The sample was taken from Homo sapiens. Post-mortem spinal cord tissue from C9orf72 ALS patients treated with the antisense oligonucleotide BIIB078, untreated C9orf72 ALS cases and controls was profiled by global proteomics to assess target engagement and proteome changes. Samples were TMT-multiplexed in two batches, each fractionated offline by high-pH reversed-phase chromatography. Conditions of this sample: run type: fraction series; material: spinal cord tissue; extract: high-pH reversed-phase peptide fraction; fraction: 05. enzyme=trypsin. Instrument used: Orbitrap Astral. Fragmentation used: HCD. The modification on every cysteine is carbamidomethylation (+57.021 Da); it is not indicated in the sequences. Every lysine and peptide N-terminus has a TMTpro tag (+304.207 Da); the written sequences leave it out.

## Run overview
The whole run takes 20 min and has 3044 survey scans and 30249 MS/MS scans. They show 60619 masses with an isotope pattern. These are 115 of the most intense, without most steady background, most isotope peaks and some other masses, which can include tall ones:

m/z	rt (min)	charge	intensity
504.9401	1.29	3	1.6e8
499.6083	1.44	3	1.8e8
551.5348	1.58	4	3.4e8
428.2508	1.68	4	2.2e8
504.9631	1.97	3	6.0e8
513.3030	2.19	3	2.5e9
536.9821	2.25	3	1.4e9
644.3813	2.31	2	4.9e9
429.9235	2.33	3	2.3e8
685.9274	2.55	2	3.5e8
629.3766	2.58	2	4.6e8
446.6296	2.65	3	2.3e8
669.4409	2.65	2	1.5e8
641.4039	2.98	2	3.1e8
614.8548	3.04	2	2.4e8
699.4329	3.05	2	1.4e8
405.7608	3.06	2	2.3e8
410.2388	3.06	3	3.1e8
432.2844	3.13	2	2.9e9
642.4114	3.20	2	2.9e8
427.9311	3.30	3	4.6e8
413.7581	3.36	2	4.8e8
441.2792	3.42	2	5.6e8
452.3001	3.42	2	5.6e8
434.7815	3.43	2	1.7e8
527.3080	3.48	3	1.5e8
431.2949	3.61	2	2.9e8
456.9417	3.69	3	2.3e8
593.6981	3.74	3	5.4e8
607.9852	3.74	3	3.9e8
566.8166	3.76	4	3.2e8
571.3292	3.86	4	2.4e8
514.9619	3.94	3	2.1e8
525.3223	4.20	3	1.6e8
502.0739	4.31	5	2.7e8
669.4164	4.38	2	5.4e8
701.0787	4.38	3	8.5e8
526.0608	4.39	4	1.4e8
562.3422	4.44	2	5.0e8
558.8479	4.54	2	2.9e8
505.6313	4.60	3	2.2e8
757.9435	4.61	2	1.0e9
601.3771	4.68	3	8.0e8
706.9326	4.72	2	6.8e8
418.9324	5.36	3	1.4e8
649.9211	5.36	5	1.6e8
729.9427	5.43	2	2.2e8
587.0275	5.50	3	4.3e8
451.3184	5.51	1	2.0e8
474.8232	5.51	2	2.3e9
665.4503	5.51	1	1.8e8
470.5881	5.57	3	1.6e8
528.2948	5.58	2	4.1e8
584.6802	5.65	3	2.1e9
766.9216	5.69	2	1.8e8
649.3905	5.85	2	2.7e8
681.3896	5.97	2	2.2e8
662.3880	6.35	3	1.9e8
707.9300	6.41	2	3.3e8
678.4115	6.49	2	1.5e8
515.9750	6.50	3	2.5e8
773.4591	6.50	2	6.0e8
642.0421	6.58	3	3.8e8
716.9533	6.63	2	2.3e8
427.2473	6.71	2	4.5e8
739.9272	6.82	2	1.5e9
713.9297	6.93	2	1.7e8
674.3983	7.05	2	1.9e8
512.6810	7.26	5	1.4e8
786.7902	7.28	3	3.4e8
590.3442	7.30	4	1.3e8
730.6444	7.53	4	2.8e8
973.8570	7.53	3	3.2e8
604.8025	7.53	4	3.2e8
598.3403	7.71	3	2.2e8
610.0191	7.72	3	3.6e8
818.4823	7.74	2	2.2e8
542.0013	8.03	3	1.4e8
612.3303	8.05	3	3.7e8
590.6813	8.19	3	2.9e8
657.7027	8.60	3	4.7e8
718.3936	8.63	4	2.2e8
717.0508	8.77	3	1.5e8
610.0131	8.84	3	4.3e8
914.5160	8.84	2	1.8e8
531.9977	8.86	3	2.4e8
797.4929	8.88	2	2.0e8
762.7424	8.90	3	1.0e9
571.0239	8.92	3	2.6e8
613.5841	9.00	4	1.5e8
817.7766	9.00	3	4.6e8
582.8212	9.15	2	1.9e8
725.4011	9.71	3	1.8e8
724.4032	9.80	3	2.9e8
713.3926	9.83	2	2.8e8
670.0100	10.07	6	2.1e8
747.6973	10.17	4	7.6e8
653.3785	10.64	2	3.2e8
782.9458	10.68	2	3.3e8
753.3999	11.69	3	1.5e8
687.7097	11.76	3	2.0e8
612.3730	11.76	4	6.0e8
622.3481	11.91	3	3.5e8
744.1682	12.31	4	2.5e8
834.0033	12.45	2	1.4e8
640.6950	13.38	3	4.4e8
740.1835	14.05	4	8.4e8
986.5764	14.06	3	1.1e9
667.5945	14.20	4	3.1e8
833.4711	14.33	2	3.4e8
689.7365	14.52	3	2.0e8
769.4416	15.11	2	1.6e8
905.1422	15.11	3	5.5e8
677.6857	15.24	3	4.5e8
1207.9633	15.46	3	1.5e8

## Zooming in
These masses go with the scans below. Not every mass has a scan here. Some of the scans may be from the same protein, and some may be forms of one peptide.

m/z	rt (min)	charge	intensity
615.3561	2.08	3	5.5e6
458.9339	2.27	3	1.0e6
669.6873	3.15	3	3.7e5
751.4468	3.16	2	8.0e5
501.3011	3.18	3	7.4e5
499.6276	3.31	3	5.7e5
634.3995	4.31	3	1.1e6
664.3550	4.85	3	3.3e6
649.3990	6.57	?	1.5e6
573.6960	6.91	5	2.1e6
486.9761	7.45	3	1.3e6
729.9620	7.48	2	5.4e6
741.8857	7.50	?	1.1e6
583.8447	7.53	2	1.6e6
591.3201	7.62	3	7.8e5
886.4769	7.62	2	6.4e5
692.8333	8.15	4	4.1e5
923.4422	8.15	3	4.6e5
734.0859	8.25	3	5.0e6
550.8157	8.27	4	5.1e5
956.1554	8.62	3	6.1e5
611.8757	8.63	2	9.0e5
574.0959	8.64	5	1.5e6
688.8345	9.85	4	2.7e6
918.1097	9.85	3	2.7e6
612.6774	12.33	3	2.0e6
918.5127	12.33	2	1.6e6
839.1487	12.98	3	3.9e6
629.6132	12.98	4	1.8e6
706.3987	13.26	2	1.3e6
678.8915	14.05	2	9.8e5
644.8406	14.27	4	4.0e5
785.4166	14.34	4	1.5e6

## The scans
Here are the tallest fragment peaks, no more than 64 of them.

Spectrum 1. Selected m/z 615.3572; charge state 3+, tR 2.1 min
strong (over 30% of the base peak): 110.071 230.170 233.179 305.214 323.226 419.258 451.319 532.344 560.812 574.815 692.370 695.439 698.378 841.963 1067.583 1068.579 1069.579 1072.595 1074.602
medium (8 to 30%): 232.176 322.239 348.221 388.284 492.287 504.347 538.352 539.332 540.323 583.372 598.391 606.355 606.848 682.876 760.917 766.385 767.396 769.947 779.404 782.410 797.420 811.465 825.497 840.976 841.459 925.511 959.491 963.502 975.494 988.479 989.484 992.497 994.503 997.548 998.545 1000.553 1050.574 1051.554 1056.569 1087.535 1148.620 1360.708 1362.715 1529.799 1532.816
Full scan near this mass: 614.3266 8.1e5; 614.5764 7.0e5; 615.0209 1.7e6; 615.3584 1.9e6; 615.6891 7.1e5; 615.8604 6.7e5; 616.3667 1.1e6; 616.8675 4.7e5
Peak labels: nothing assigned
Peptide: unidentified

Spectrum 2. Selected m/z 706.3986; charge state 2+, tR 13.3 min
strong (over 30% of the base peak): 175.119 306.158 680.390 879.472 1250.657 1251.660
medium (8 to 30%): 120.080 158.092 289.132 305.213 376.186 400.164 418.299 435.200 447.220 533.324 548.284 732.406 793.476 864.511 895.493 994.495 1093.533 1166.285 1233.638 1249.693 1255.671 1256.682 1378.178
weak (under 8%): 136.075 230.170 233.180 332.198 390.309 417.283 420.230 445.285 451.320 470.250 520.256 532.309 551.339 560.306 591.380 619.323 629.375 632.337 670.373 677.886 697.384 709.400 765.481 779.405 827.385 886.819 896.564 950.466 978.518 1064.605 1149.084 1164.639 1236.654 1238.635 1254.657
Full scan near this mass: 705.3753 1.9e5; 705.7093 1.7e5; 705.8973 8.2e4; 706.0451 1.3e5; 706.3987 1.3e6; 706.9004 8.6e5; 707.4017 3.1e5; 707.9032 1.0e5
Peak labels: 175.119 y1+ +R, 306.158 y2+ +M, 435.200 y3+ +E, 548.284 y4+ +I, 619.323 y5+ +A, 732.406 y6+ +L, 879.472 y7+ +F, 994.495 y8+ +D, 418.299 b1+ +I, 533.324 b2+ +D, 680.390 b3+ +F, 793.476 b4+ +L, 864.511 b5+ +A, 158.092 y1-NH3+, 289.132 y2-NH3+, 765.481 a4+, 332.198 internal FLA, 376.186 internal DFL, 447.220 internal DFLA, 120.080 immonium F, 305.213 cleaved tag
Peptide: IDFLAIEMR
Conf.: very strong, 99%

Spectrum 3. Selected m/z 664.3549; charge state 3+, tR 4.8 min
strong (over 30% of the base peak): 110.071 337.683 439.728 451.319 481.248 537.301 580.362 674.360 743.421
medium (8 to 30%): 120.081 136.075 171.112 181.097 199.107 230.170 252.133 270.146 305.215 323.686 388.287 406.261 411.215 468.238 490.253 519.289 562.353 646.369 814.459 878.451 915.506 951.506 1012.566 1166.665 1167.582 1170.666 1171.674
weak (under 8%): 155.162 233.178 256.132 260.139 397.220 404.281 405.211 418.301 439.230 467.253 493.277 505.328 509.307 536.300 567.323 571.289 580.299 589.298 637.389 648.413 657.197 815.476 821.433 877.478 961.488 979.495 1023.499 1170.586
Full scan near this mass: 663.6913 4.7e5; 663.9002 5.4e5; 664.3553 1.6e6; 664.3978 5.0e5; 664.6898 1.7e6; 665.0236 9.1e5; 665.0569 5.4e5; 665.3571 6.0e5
Peak labels: 451.319 y1+ +K, 580.362 y2+ +E, 743.421 y3+ +Y, 814.459 y4+ +A, 915.506 y5+ +T, 1012.566 y6+ +P, 406.261 b1+ +T, 537.301 b2+ +M, 674.360 b3+ +H, 337.683 b3++, 821.433 b4+ +F, 411.215 b4++, 878.451 b5+ +G, 439.728 b5++, 979.495 b6+ +T, 490.253 b6++, 589.298 b8++ +PT, 562.353 y2-H2O+, 519.289 b2-H2O+, 961.488 b6-H2O+, 481.248 b6-H2O++, 580.299 b8-H2O++, 509.307 a2+, 646.369 a3+, 951.506 a6+, 171.112 internal TP-CO, 181.097 internal TP-H2O, 199.107 internal TP, 252.133 internal PTA-H2O, 270.146 internal PTA, 110.071 immonium H, 120.081 immonium F, 136.075 immonium Y, 305.215 cleaved tag
Peptide: TMHFGTPTAYEK
Conf.: very strong, 99%

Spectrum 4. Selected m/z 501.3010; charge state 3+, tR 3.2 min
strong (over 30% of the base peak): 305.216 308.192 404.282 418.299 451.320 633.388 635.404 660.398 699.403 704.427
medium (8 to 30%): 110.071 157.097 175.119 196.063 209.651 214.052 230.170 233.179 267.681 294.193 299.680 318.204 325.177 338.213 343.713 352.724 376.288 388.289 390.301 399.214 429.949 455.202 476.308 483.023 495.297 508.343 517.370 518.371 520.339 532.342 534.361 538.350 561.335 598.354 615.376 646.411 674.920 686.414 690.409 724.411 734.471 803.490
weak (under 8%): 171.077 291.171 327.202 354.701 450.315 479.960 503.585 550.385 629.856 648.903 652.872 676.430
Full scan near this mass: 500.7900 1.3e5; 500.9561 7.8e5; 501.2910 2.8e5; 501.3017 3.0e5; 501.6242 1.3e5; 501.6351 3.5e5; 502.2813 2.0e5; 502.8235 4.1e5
Peak labels: 451.320 y1+ +K, 598.354 y2+ +M(+15.99), 299.680 y2++, 699.403 y3+ +T, 404.282 b1+ +V, 532.342 b2+ +Q, 633.388 b3+ +T, 704.427 b4+ +A, 803.490 b5+ +V, 267.681 y2-CH4SO++, 291.171 y2-NH3++, 635.404 y3-CH4SO+, 734.471 y4-CH4SO+, 615.376 b3-H2O+, 686.414 b4-H2O+, 376.288 a1+, 676.430 a4+, 495.297 precursor-H2O+++, 305.216 cleaved tag
Peptide: VQTAVTM(+15.99)K
Conf.: very strong, 99%

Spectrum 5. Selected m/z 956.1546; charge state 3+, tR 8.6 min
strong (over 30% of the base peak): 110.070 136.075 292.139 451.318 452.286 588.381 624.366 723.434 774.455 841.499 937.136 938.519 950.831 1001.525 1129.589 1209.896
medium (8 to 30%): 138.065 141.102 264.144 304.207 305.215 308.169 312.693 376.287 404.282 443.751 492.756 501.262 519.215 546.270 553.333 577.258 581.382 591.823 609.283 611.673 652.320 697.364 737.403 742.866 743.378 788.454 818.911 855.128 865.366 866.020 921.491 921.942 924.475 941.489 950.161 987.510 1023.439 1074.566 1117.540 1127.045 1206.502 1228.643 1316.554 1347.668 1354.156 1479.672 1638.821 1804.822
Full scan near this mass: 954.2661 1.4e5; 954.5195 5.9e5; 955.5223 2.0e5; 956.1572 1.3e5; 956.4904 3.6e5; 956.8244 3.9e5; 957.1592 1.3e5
Peak labels: 451.318 y1+ +K, 588.381 y2+ +H, 774.455 y3+ +W, 1074.566 y6+ +DGQ, 1347.668 y8+ +LC, 742.866 y9++ +H, 1638.821 y11+ +PG, 452.286 b1+ +F, 553.333 b2+ +T, 624.366 b3+ +A, 723.434 b4+ +V, 1001.525 b6+ +YD, 1129.589 b8+ +AG, 1228.643 b9+ +V, 609.283 y7-NH3++, 924.475 y14-H2O++, 950.161 precursor-H2O+++, 292.139 internal PGH, 308.169 internal GHL, 110.070 immonium H, 136.075 immonium Y, 305.215 cleaved tag
Peptide: FTAVYDAGVPGHLCDGQWHK
Conf.: very strong, 99%

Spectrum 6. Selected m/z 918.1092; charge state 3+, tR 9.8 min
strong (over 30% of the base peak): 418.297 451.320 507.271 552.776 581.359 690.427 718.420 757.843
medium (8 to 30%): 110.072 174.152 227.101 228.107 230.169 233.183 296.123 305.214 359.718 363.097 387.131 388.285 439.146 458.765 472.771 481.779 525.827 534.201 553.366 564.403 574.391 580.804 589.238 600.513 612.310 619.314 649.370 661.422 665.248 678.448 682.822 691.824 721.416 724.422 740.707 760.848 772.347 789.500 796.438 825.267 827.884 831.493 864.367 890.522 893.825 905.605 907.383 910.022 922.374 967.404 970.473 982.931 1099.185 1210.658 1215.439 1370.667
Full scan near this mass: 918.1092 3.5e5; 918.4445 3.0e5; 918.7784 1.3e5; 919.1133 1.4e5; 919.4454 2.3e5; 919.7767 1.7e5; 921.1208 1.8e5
Peak labels: 451.320 y1+ +K, 564.403 y2+ +L, 678.448 y3+ +N, 1370.667 y9+, 418.297 b1+ +L, 581.359 b2+ +Y, 718.420 b3+ +H, 359.718 b3++, 552.776 b6++ +PEC, 691.824 b8++ +FM, 661.422 y3-NH3+, 682.822 b8-H2O++, 553.366 a2+, 690.427 a3+, 363.097 internal CSD, 387.131 internal PEC, 439.146 internal CFM, 534.201 internal PECF, 825.267 internal PECFMC, 110.072 immonium H, 305.214 cleaved tag
Peptide: LYHPECFMCSDCGLNLK
Conf.: very strong, 99%

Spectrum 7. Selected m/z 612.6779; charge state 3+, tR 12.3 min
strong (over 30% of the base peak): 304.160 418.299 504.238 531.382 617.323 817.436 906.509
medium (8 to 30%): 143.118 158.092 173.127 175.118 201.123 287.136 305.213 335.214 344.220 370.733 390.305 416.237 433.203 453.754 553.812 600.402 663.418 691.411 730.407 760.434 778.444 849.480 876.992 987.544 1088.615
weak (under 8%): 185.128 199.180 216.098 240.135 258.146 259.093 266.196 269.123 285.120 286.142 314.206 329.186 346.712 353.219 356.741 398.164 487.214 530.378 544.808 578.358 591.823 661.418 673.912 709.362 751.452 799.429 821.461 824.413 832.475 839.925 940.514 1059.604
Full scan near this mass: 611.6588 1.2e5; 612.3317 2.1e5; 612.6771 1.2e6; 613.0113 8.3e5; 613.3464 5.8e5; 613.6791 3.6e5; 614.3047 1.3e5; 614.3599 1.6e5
Peak labels: 175.118 y1+ +R, 304.160 y2+ +E, 433.203 y3+ +E, 504.238 y4+ +A, 617.323 y5+ +L, 730.407 y6+ +L, 817.436 y7+ +S, 987.544 y9+ +GL, 418.299 b1+ +I, 531.382 b2+ +I, 691.411 b3+ +C, 778.444 b4+ +S, 849.480 b5+ +A, 906.509 b6+ +G, 158.092 y1-NH3+, 287.136 y2-NH3+, 487.214 y4-NH3+, 799.429 y7-H2O+, 760.434 b4-H2O+, 1088.615 b8-H2O+, 390.305 a1+, 663.418 a3+, 173.127 internal LS-CO, 185.128 internal LA, 201.123 internal LS, 216.098 internal SAG, 240.135 internal GLS-H2O, 258.146 internal GLS, 259.093 internal EE, 314.206 internal LSL, 305.213 cleaved tag
Peptide: IICSAGLSLLAEER
Conf.: very strong, 99%

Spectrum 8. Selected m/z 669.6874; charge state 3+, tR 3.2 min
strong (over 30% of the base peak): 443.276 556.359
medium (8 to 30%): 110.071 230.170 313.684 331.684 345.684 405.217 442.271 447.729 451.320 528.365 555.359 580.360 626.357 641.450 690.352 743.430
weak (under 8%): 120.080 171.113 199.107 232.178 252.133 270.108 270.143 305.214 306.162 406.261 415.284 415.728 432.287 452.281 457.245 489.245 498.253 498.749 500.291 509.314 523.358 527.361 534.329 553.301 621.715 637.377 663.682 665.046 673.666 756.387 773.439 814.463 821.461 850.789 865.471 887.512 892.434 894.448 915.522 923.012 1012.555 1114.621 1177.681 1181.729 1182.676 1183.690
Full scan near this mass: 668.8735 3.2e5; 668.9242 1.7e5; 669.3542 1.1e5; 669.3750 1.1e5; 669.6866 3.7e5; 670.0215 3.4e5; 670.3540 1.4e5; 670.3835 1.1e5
Compared with scan 3, this peptide measures about 16.00 Da heavier. Shared peaks include scan 3's b1+, y1+, y2+, y3+, y4+, y5+ and y6+. Moved by the same mass, divided by the ion's charge: scan 3's b2+ to 553.301, b3+ to 690.352, b3++ to 345.684, b5+ to 894.448, b5++ to 447.729.
Peak labels: 451.320 y1+ +K, 580.360 y2+ +E, 743.430 y3+ +Y, 814.463 y4+ +A, 915.522 y5+ +T, 1012.555 y6+ +P, 406.261 b1+ +T, 553.301 b2+ +M(+15.99), 690.352 b3+ +H, 345.684 b3++, 894.448 b5+ +FG, 447.729 b5++, 498.253 b6++ +T, 626.357 b3-CH4SO+, 489.245 b6-H2O++, 663.682 precursor-H2O+++, 252.133 internal PTA-H2O, 270.143 internal PTA, 110.071 immonium H, 120.080 immonium F, 305.214 cleaved tag
Peptide: TM(+15.99)HFGTPTAYEK
Conf.: very strong, 99%

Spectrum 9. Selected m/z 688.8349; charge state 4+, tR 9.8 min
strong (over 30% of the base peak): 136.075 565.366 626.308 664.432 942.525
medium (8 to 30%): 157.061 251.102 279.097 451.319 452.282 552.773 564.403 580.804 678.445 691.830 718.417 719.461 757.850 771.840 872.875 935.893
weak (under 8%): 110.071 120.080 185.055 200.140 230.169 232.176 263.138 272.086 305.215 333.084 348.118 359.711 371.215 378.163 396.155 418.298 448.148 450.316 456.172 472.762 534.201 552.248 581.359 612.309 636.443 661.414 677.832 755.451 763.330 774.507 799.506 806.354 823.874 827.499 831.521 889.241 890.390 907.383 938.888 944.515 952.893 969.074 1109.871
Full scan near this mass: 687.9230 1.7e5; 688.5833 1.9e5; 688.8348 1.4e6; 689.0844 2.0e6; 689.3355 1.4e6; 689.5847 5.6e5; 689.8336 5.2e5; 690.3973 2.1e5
The same neutral mass as scan 6, at another charge and at about the same time. Recurring here: that scan's b2+, b3+, b3++, b6++, b8++, y1+, y2+ and y3+.
Peak labels: 451.319 y1+ +K, 564.403 y2+ +L, 678.445 y3+ +N, 418.298 b1+ +L, 581.359 b2+ +Y, 718.417 b3+ +H, 359.711 b3++, 944.515 b5+ +PE, 472.762 b5++, 552.773 b6++ +C, 626.308 b7++ +F, 691.830 b8++ +M, 771.840 b9++ +C, 872.875 b11++ +SD, 952.893 b12++ +C, 661.414 y3-NH3+, 774.507 y4-NH3+, 831.521 y5-NH3+, 806.354 b10-H2O++, 333.084 internal DCG, 534.201 internal PECF, 110.071 immonium H, 120.080 immonium F, 136.075 immonium Y, 305.215 cleaved tag
Peptide: LYHPECFMCSDCGLNLK
Conf.: very strong, 99%

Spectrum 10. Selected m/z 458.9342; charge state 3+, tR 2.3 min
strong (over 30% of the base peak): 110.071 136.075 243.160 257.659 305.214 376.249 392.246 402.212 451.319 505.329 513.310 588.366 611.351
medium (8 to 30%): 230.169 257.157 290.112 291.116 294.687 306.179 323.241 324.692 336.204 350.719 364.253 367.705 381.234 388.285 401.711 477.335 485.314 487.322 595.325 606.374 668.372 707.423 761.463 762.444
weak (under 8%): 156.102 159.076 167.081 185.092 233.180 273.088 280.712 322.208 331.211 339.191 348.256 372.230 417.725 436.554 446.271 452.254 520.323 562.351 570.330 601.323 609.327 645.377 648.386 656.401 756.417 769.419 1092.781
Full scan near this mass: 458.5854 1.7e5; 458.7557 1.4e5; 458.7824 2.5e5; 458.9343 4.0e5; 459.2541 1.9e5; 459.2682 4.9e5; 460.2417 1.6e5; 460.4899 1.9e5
Peak labels: 451.319 y1+ +K, 611.351 y2+ +C, 306.179 y2++, 668.372 y3+ +G, 769.419 y4+ +T, 392.246 b1+ +S, 505.329 b2+ +I, 606.374 b3+ +T, 707.423 b4+ +T, 487.322 b2-H2O+, 588.366 b3-H2O+, 364.253 a1+, 477.335 a2+, 305.214 cleaved tag
Peptide: SITTGCK
Conf.: very strong, 99%

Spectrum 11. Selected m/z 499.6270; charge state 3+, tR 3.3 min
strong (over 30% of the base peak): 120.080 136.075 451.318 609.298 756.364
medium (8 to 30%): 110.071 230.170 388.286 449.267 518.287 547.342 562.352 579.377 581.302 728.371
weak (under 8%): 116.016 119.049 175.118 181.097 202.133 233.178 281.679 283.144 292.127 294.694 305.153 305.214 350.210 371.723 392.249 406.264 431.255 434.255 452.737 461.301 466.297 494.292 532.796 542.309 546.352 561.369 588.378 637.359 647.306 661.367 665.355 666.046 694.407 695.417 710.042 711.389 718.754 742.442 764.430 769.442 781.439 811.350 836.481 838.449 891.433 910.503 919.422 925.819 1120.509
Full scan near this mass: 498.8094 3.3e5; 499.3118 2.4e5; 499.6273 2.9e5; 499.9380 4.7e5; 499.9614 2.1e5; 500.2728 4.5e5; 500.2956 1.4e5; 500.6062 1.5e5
Peak labels: 451.318 y1+ +K, 588.378 y2+ +H, 294.694 y2++, 434.255 b1+ +E, 547.342 b2+ +L, 694.407 b3+ +F, 781.439 b4+ +S, 350.210 y3-NH3++, 406.264 a1+, 110.071 immonium H, 120.080 immonium F, 305.214 cleaved tag
Peptide: ELFSQHK
Conf.: very strong, 98%

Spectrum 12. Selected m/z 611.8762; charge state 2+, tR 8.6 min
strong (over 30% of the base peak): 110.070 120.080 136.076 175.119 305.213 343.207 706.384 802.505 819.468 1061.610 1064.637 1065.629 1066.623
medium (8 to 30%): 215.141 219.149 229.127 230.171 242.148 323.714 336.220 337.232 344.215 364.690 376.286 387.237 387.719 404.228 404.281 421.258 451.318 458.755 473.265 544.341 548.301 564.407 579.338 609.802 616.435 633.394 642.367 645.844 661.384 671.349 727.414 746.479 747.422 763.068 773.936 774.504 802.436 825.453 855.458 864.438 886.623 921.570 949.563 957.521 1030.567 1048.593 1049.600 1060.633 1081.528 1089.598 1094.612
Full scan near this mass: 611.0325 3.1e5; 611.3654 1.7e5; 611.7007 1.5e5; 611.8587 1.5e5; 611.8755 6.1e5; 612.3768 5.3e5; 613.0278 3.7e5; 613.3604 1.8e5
Peak labels: 175.119 y1+ +R, 421.258 y3+ +FV, 706.384 y6+ +VGE, 819.468 y7+ +L, 404.281 b1+ +V, 616.435 b3+ +LV, 802.505 b5+ +GE, 949.563 b6+ +F, 404.228 y3-NH3+, 802.436 y7-NH3+, 376.286 a1+, 774.504 a5+, 921.570 a6+, 120.080 immonium F, 305.213 cleaved tag
Peptide: VLVGEFVR
Conf.: very strong, 99%

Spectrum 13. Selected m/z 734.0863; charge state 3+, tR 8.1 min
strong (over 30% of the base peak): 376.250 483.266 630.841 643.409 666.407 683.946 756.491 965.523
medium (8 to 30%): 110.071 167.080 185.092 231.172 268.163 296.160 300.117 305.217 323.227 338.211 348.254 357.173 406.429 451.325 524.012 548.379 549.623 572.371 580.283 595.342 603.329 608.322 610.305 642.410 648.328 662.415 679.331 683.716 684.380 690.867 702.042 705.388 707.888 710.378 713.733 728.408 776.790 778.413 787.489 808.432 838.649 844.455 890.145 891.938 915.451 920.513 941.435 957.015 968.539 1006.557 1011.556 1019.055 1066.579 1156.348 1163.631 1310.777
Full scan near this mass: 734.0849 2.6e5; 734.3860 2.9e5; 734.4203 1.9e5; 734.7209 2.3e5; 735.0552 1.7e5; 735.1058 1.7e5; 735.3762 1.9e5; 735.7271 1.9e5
Peak labels: 451.325 y1+ +K, 666.407 y4+ +GGT, 965.523 y7+ +PSD, 483.266 y7++, 1066.579 y8+ +T, 1163.631 y9+ +P, 630.841 y10++ +P, 376.250 b1+ +A, 572.371 b3+ +PV, 643.409 b4+ +A, 756.491 b5+ +L, 348.254 a1+, 728.408 precursor-NH3+++, 167.080 internal PS-H2O, 185.092 internal PS, 268.163 internal PVA, 296.160 internal PPT, 300.117 internal PSD, 305.217 cleaved tag
Peptide: APVALPSPPTPSDGGTK
Conf.: very strong, 99%

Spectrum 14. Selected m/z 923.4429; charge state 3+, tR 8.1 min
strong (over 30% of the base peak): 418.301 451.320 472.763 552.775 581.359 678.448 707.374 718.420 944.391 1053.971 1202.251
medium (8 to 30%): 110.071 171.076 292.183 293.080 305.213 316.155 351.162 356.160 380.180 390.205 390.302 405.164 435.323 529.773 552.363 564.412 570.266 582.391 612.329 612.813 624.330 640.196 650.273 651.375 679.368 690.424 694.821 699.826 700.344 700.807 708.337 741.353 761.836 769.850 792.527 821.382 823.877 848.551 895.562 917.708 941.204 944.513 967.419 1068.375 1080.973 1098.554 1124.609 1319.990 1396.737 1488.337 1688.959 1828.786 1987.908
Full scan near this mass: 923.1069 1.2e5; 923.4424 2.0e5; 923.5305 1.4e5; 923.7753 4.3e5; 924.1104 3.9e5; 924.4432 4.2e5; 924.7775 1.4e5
Compared with scan 9, this peptide measures about 16.00 Da heavier. The peaks in common include that scan's b2+, b3+, b5+, b5++, b6++, y1+, y2+ and y3+. Shifted by that mass, divided by the ion's charge: that scan's b8++ to 699.826.
Peak labels: 451.320 y1+ +K, 564.412 y2+ +L, 678.448 y3+ +N, 848.551 y5+ +GL, 418.301 b1+ +L, 581.359 b2+ +Y, 718.420 b3+ +H, 944.513 b5+ +PE, 472.763 b5++, 552.775 b6++ +C, 699.826 b8++ +FM(+15.99), 823.877 y11-H2O++, 390.302 a1+, 690.424 a3+, 110.071 immonium H, 305.213 cleaved tag
Peptide: LYHPECFM(+15.99)CSDCGLNLK
Conf.: very strong, 99%

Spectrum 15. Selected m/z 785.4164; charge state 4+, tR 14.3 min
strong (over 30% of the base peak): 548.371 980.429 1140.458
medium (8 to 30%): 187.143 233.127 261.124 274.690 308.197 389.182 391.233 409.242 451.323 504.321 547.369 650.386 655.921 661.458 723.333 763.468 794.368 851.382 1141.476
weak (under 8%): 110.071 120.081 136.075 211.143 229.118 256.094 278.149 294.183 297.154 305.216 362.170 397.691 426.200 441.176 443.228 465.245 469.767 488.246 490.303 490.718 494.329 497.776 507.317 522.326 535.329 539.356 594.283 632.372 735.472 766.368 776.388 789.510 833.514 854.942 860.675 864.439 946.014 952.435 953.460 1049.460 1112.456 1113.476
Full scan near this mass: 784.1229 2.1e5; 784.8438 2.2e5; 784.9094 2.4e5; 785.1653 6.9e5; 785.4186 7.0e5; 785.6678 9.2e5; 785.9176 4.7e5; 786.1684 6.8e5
Peak labels: nothing assigned
Peptide: unidentified

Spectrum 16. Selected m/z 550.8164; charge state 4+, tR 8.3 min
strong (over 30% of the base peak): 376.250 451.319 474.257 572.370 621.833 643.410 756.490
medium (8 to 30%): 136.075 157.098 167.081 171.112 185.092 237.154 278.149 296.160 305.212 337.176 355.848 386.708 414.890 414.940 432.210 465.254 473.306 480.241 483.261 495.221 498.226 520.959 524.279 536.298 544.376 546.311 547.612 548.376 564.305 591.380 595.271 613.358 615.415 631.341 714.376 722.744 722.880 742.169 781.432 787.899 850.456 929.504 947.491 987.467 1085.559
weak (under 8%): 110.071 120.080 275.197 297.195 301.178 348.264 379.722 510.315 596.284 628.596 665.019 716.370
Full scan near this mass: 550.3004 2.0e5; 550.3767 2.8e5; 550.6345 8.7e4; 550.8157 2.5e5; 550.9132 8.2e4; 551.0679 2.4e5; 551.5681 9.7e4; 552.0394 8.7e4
The same neutral mass as scan 13, at another charge and at about the same time. Recurring here: that scan's b1+, b3+, b4+, b5+, y1+ and y7++.
Peak labels: 451.319 y1+ +K, 781.432 y5+, 483.261 y7++ +PS, 722.880 y12++, 376.250 b1+ +A, 473.306 b2+ +P, 572.370 b3+ +V, 643.410 b4+ +A, 756.490 b5+ +L, 591.380 y3-H2O+, 850.456 y6-H2O+, 474.257 y7-H2O++, 621.833 y10-H2O++, 714.376 y12-NH3++, 544.376 a3+, 615.415 a4+, 546.311 precursor-H2O++++, 157.098 internal PS-CO, 167.081 internal PS-H2O, 171.112 internal VA, 185.092 internal PS, 278.149 internal PPT-H2O, 296.160 internal PPT, 480.241 internal PSPPT, 595.271 internal PPTPSD, 305.212 cleaved tag
Peptide: APVALPSPPTPSDGGTK
Conf.: very strong, 99%

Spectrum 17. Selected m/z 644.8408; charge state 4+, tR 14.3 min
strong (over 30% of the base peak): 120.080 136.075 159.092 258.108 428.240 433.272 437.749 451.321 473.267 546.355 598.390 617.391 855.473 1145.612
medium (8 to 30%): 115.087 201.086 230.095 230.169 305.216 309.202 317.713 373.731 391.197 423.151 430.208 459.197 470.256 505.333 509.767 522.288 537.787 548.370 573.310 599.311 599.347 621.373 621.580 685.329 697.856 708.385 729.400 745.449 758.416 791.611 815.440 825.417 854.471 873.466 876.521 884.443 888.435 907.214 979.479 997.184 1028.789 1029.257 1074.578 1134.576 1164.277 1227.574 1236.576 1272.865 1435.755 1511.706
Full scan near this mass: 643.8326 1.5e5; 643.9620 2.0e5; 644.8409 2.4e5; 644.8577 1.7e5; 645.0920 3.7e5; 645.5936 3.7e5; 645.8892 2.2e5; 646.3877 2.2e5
Peak labels: 451.321 y1+ +K, 598.390 y2+ +F, 758.416 y3+ +C, 855.473 y4+ +P, 428.240 y4++, 509.767 y5++ +Y, 433.272 b1+ +Q, 546.355 b2+ +L, 617.391 b3+ +A, 745.449 b4+ +Q, 1074.578 b7+ +EAE, 1145.612 b8+ +A, 201.086 internal EA, 258.108 internal QE, 391.197 internal LNY, 120.080 immonium F, 136.075 immonium Y, 159.092 immonium W, 305.216 cleaved tag
Peptide: QLAQEAEAWLNYPCFK
Conf.: very strong, 99%

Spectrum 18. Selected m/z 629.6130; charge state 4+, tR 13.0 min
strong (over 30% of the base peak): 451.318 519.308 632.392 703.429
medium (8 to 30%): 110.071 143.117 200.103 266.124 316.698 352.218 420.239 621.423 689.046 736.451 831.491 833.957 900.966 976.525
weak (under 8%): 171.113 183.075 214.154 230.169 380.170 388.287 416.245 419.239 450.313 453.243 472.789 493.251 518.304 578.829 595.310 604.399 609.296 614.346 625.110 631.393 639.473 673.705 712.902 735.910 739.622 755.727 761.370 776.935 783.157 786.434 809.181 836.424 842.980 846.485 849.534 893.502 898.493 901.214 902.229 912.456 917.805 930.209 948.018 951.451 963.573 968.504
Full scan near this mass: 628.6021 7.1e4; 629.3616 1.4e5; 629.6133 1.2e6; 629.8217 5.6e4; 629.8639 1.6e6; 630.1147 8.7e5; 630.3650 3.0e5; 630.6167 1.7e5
Peak labels: 451.318 y1+ +K, 621.423 y3+ +GL, 736.451 y4+ +D, 849.534 y5+ +L, 963.573 y6+ +N, 735.910 y10++, 786.434 y11++ +T, 842.980 y12++ +I, 420.239 b1+ +D, 519.308 b2+ +V, 632.392 b3+ +L, 703.429 b4+ +A, 831.491 b5+ +Q, 712.902 b10++, 776.935 b11++ +Q, 833.957 b12++ +N, 948.018 b14++ +LD, 976.525 b15++ +G, 898.493 y13-NH3++, 604.399 a3+, 625.110 precursor-H2O++++, 143.117 internal GL-CO, 171.113 internal GL, 200.103 internal AQ, 266.124 internal HQ, 493.251 internal LHQN, 110.071 immonium H
Peptide: DVLAQITELHQNLDGLK
Conf.: very strong, 99%

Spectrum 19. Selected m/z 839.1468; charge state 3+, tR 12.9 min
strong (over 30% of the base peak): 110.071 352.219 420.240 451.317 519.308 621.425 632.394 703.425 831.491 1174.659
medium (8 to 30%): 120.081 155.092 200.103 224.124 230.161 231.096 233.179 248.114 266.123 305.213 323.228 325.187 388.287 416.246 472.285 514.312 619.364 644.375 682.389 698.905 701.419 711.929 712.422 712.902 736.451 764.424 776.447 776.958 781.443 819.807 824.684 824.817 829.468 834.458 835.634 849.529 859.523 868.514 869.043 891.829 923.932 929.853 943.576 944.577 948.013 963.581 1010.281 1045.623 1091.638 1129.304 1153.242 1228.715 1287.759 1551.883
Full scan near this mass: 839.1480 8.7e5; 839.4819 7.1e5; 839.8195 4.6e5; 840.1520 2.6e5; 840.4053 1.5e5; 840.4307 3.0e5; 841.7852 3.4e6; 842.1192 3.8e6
Same neutral mass as scan 18, at another charge and at about the same time. The peaks in common include scan 18's b5+, b10++, b14++, y1+, y3+, y4+, y5+ and y6+.
Peak labels: 451.317 y1+ +K, 621.425 y3+ +GL, 736.451 y4+ +D, 849.529 y5+ +L, 963.581 y6+ +N, 1091.638 y7+ +Q, 1228.715 y8+ +H, 420.240 b1+ +D, 519.308 b2+ +V, 632.394 b3+ +L, 703.425 b4+ +A, 831.491 b5+ +Q, 944.577 b6+ +I, 1045.623 b7+ +T, 1174.659 b8+ +E, 1287.759 b9+ +L, 712.902 b10++ +H, 948.013 b14++, 834.458 y12-NH3++, 200.103 internal AQ, 231.096 internal TE, 266.123 internal HQ, 110.071 immonium H, 305.213 cleaved tag
Peptide: DVLAQITELHQNLDGLK
Conf.: very strong, 99%

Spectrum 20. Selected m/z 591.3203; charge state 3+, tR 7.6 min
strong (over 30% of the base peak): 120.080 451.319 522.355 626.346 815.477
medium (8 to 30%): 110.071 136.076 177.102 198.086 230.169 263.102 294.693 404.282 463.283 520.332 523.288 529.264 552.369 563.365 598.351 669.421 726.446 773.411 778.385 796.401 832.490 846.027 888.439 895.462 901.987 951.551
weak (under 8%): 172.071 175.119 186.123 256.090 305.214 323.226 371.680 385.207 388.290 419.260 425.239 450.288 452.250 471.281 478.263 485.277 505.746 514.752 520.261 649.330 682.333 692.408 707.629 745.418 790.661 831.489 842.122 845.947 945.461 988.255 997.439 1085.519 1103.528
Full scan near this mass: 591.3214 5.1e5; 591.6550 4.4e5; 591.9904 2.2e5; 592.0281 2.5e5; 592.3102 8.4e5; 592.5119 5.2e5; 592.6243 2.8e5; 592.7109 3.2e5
Peak labels: 451.319 y1+ +K, 522.355 y2+ +A, 669.421 y3+ +F, 726.446 y4+ +G, 463.283 b2+ +GT, 626.346 b3+ +Y, 773.411 b4+ +F, 888.439 b5+ +D, 945.461 b6+ +G, 1103.528 b8+ +TG, 1085.519 b8-H2O+, 598.351 a3+, 745.418 a4+, 263.102 internal FD, 120.080 immonium F, 136.076 immonium Y, 305.214 cleaved tag
Peptide: GTYFDGTGFAK
Conf.: very strong, 99%

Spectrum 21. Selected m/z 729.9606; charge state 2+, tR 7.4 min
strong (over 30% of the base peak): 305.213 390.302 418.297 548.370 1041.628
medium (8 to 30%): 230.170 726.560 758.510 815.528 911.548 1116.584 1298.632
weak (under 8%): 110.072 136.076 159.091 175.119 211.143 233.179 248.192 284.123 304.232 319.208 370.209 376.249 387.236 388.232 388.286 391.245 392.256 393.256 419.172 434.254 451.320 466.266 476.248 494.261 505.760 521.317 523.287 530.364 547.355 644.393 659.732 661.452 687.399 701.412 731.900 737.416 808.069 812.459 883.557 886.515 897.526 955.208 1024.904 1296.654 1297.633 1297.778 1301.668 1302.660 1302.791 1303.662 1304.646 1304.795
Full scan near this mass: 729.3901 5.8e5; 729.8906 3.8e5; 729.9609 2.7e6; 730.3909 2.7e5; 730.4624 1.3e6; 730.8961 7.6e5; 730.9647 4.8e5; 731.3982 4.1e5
Peak labels: 451.320 y1+ +K, 548.370 y2+ +P, 661.452 y3+ +L, 758.510 y4+ +P, 815.528 y5+ +G, 1041.628 y7+ +PE, 521.317 y7++, 418.297 b1+ +L, 644.393 b3+ +PE, 701.412 b4+ +G, 911.548 b6+ +PL, 530.364 y2-H2O+, 390.302 a1+, 883.557 a6+, 211.143 internal PL, 284.123 internal PEG, 494.261 internal PEGPL, 305.213 cleaved tag
Peptide: LPEGPLPK
Conf.: very strong, 99%

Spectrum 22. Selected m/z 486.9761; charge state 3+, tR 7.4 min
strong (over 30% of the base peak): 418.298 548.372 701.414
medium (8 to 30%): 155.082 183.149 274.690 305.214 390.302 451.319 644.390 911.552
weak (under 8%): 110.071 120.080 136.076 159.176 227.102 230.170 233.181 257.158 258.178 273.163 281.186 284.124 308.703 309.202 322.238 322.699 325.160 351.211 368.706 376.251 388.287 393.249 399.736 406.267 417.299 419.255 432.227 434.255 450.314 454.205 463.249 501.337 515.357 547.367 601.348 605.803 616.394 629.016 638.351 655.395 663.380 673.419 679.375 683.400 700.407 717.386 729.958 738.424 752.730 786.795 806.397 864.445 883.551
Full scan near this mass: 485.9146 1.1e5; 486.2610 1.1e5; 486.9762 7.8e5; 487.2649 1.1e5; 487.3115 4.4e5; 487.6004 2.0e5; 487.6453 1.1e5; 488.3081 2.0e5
Same neutral mass as scan 21, at another charge and at about the same time. Recurring here: that scan's b1+, b3+, b4+, b6+, y1+ and y2+.
Peak labels: 451.319 y1+ +K, 548.372 y2+ +P, 274.690 y2++, 418.298 b1+ +L, 644.390 b3+ +PE, 701.414 b4+ +G, 911.552 b6+ +PL, 683.400 b4-H2O+, 390.302 a1+, 616.394 a3+, 673.419 a4+, 883.551 a6+, 729.958 precursor++, 155.082 internal GP, 227.102 internal PE, 284.124 internal PEG, 305.214 cleaved tag
Peptide: LPEGPLPK
Conf.: very strong, 99%

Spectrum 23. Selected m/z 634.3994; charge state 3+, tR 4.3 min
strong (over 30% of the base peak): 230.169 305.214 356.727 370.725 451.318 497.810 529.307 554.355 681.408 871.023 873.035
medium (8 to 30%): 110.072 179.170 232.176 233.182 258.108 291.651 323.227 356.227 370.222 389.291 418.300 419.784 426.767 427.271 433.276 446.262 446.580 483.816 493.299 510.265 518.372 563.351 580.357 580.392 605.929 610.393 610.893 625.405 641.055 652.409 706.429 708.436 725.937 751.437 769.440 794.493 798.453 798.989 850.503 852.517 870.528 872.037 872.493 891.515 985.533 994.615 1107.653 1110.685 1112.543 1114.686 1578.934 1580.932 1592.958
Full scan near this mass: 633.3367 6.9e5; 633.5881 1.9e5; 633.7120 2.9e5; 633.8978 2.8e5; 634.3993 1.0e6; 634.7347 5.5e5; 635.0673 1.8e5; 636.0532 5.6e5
Peak labels: 451.318 y1+ +K, 580.357 y2+ +E, 681.408 y3+ +T, 794.493 y4+ +L, 994.615 b3+ +KEQ, 497.810 b3++, 554.355 b4++ +I, 610.893 b5++ +L, 725.937 b7++ +TE, 652.409 b6-H2O++, 305.214 cleaved tag
Peptide: KEQILTEK
Conf.: moderate, 75%
Close rivals: other (very weak, 25%)

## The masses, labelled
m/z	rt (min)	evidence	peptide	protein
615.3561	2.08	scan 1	unlabelled	-
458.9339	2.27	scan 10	SITTGCK	LAMA2
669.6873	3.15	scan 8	TM(+15.99)HFGTPTAYEK	XPNPEP1
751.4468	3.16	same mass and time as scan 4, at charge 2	VQTAVTM(+15.99)K	CHMP1A
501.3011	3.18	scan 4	VQTAVTM(+15.99)K	CHMP1A
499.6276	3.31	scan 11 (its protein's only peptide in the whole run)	ELFSQHK	SLFN5 (rests on one peptide)
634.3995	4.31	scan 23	KEQILTEK (uncertain)	AHNAK2, if the peptide is right
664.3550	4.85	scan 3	TMHFGTPTAYEK	XPNPEP1
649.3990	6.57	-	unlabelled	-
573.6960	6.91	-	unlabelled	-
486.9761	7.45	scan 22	LPEGPLPK	AHNAK2
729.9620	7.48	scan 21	LPEGPLPK	AHNAK2
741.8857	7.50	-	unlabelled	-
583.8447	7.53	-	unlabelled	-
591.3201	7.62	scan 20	GTYFDGTGFAK	LAMA2
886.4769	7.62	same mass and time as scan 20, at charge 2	GTYFDGTGFAK	LAMA2
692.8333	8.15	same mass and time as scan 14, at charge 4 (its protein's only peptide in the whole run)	LYHPECFM(+15.99)CSDCGLNLK	PDLIM4 (rests on one peptide)
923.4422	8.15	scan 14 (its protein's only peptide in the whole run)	LYHPECFM(+15.99)CSDCGLNLK	PDLIM4 (rests on one peptide)
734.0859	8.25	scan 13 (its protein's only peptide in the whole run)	APVALPSPPTPSDGGTK	PLCD3 (rests on one peptide)
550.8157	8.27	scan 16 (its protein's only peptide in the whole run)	APVALPSPPTPSDGGTK	PLCD3 (rests on one peptide)
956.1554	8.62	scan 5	FTAVYDAGVPGHLCDGQWHK	LAMA2
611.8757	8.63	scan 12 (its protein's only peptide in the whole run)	VLVGEFVR	PARP12 (rests on one peptide)
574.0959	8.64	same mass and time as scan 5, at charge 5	FTAVYDAGVPGHLCDGQWHK	LAMA2
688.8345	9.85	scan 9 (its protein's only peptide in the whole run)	LYHPECFMCSDCGLNLK	PDLIM4 (rests on one peptide)
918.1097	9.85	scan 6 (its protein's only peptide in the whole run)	LYHPECFMCSDCGLNLK	PDLIM4 (rests on one peptide)
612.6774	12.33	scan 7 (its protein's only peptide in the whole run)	IICSAGLSLLAEER	NTMT1 (rests on one peptide)
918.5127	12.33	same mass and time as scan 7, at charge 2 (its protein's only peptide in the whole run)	IICSAGLSLLAEER	NTMT1 (rests on one peptide)
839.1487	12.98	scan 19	DVLAQITELHQNLDGLK	LAMA2
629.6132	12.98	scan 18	DVLAQITELHQNLDGLK	LAMA2
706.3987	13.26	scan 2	IDFLAIEMR	LAMA2
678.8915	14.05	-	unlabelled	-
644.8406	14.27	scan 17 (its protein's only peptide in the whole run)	QLAQEAEAWLNYPCFK	OAS1 (rests on one peptide)
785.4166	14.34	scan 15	unlabelled	-

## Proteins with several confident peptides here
- Scans 2, 5, 10, 18, 19 and 20: 5 peptides of Laminin subunit alpha-2 (LAMA2, P24043). These scans cover residues 1052-1058, 2050-2066, 2192-2200, 2941-2951 and 3008-3027 of its 3122 residues.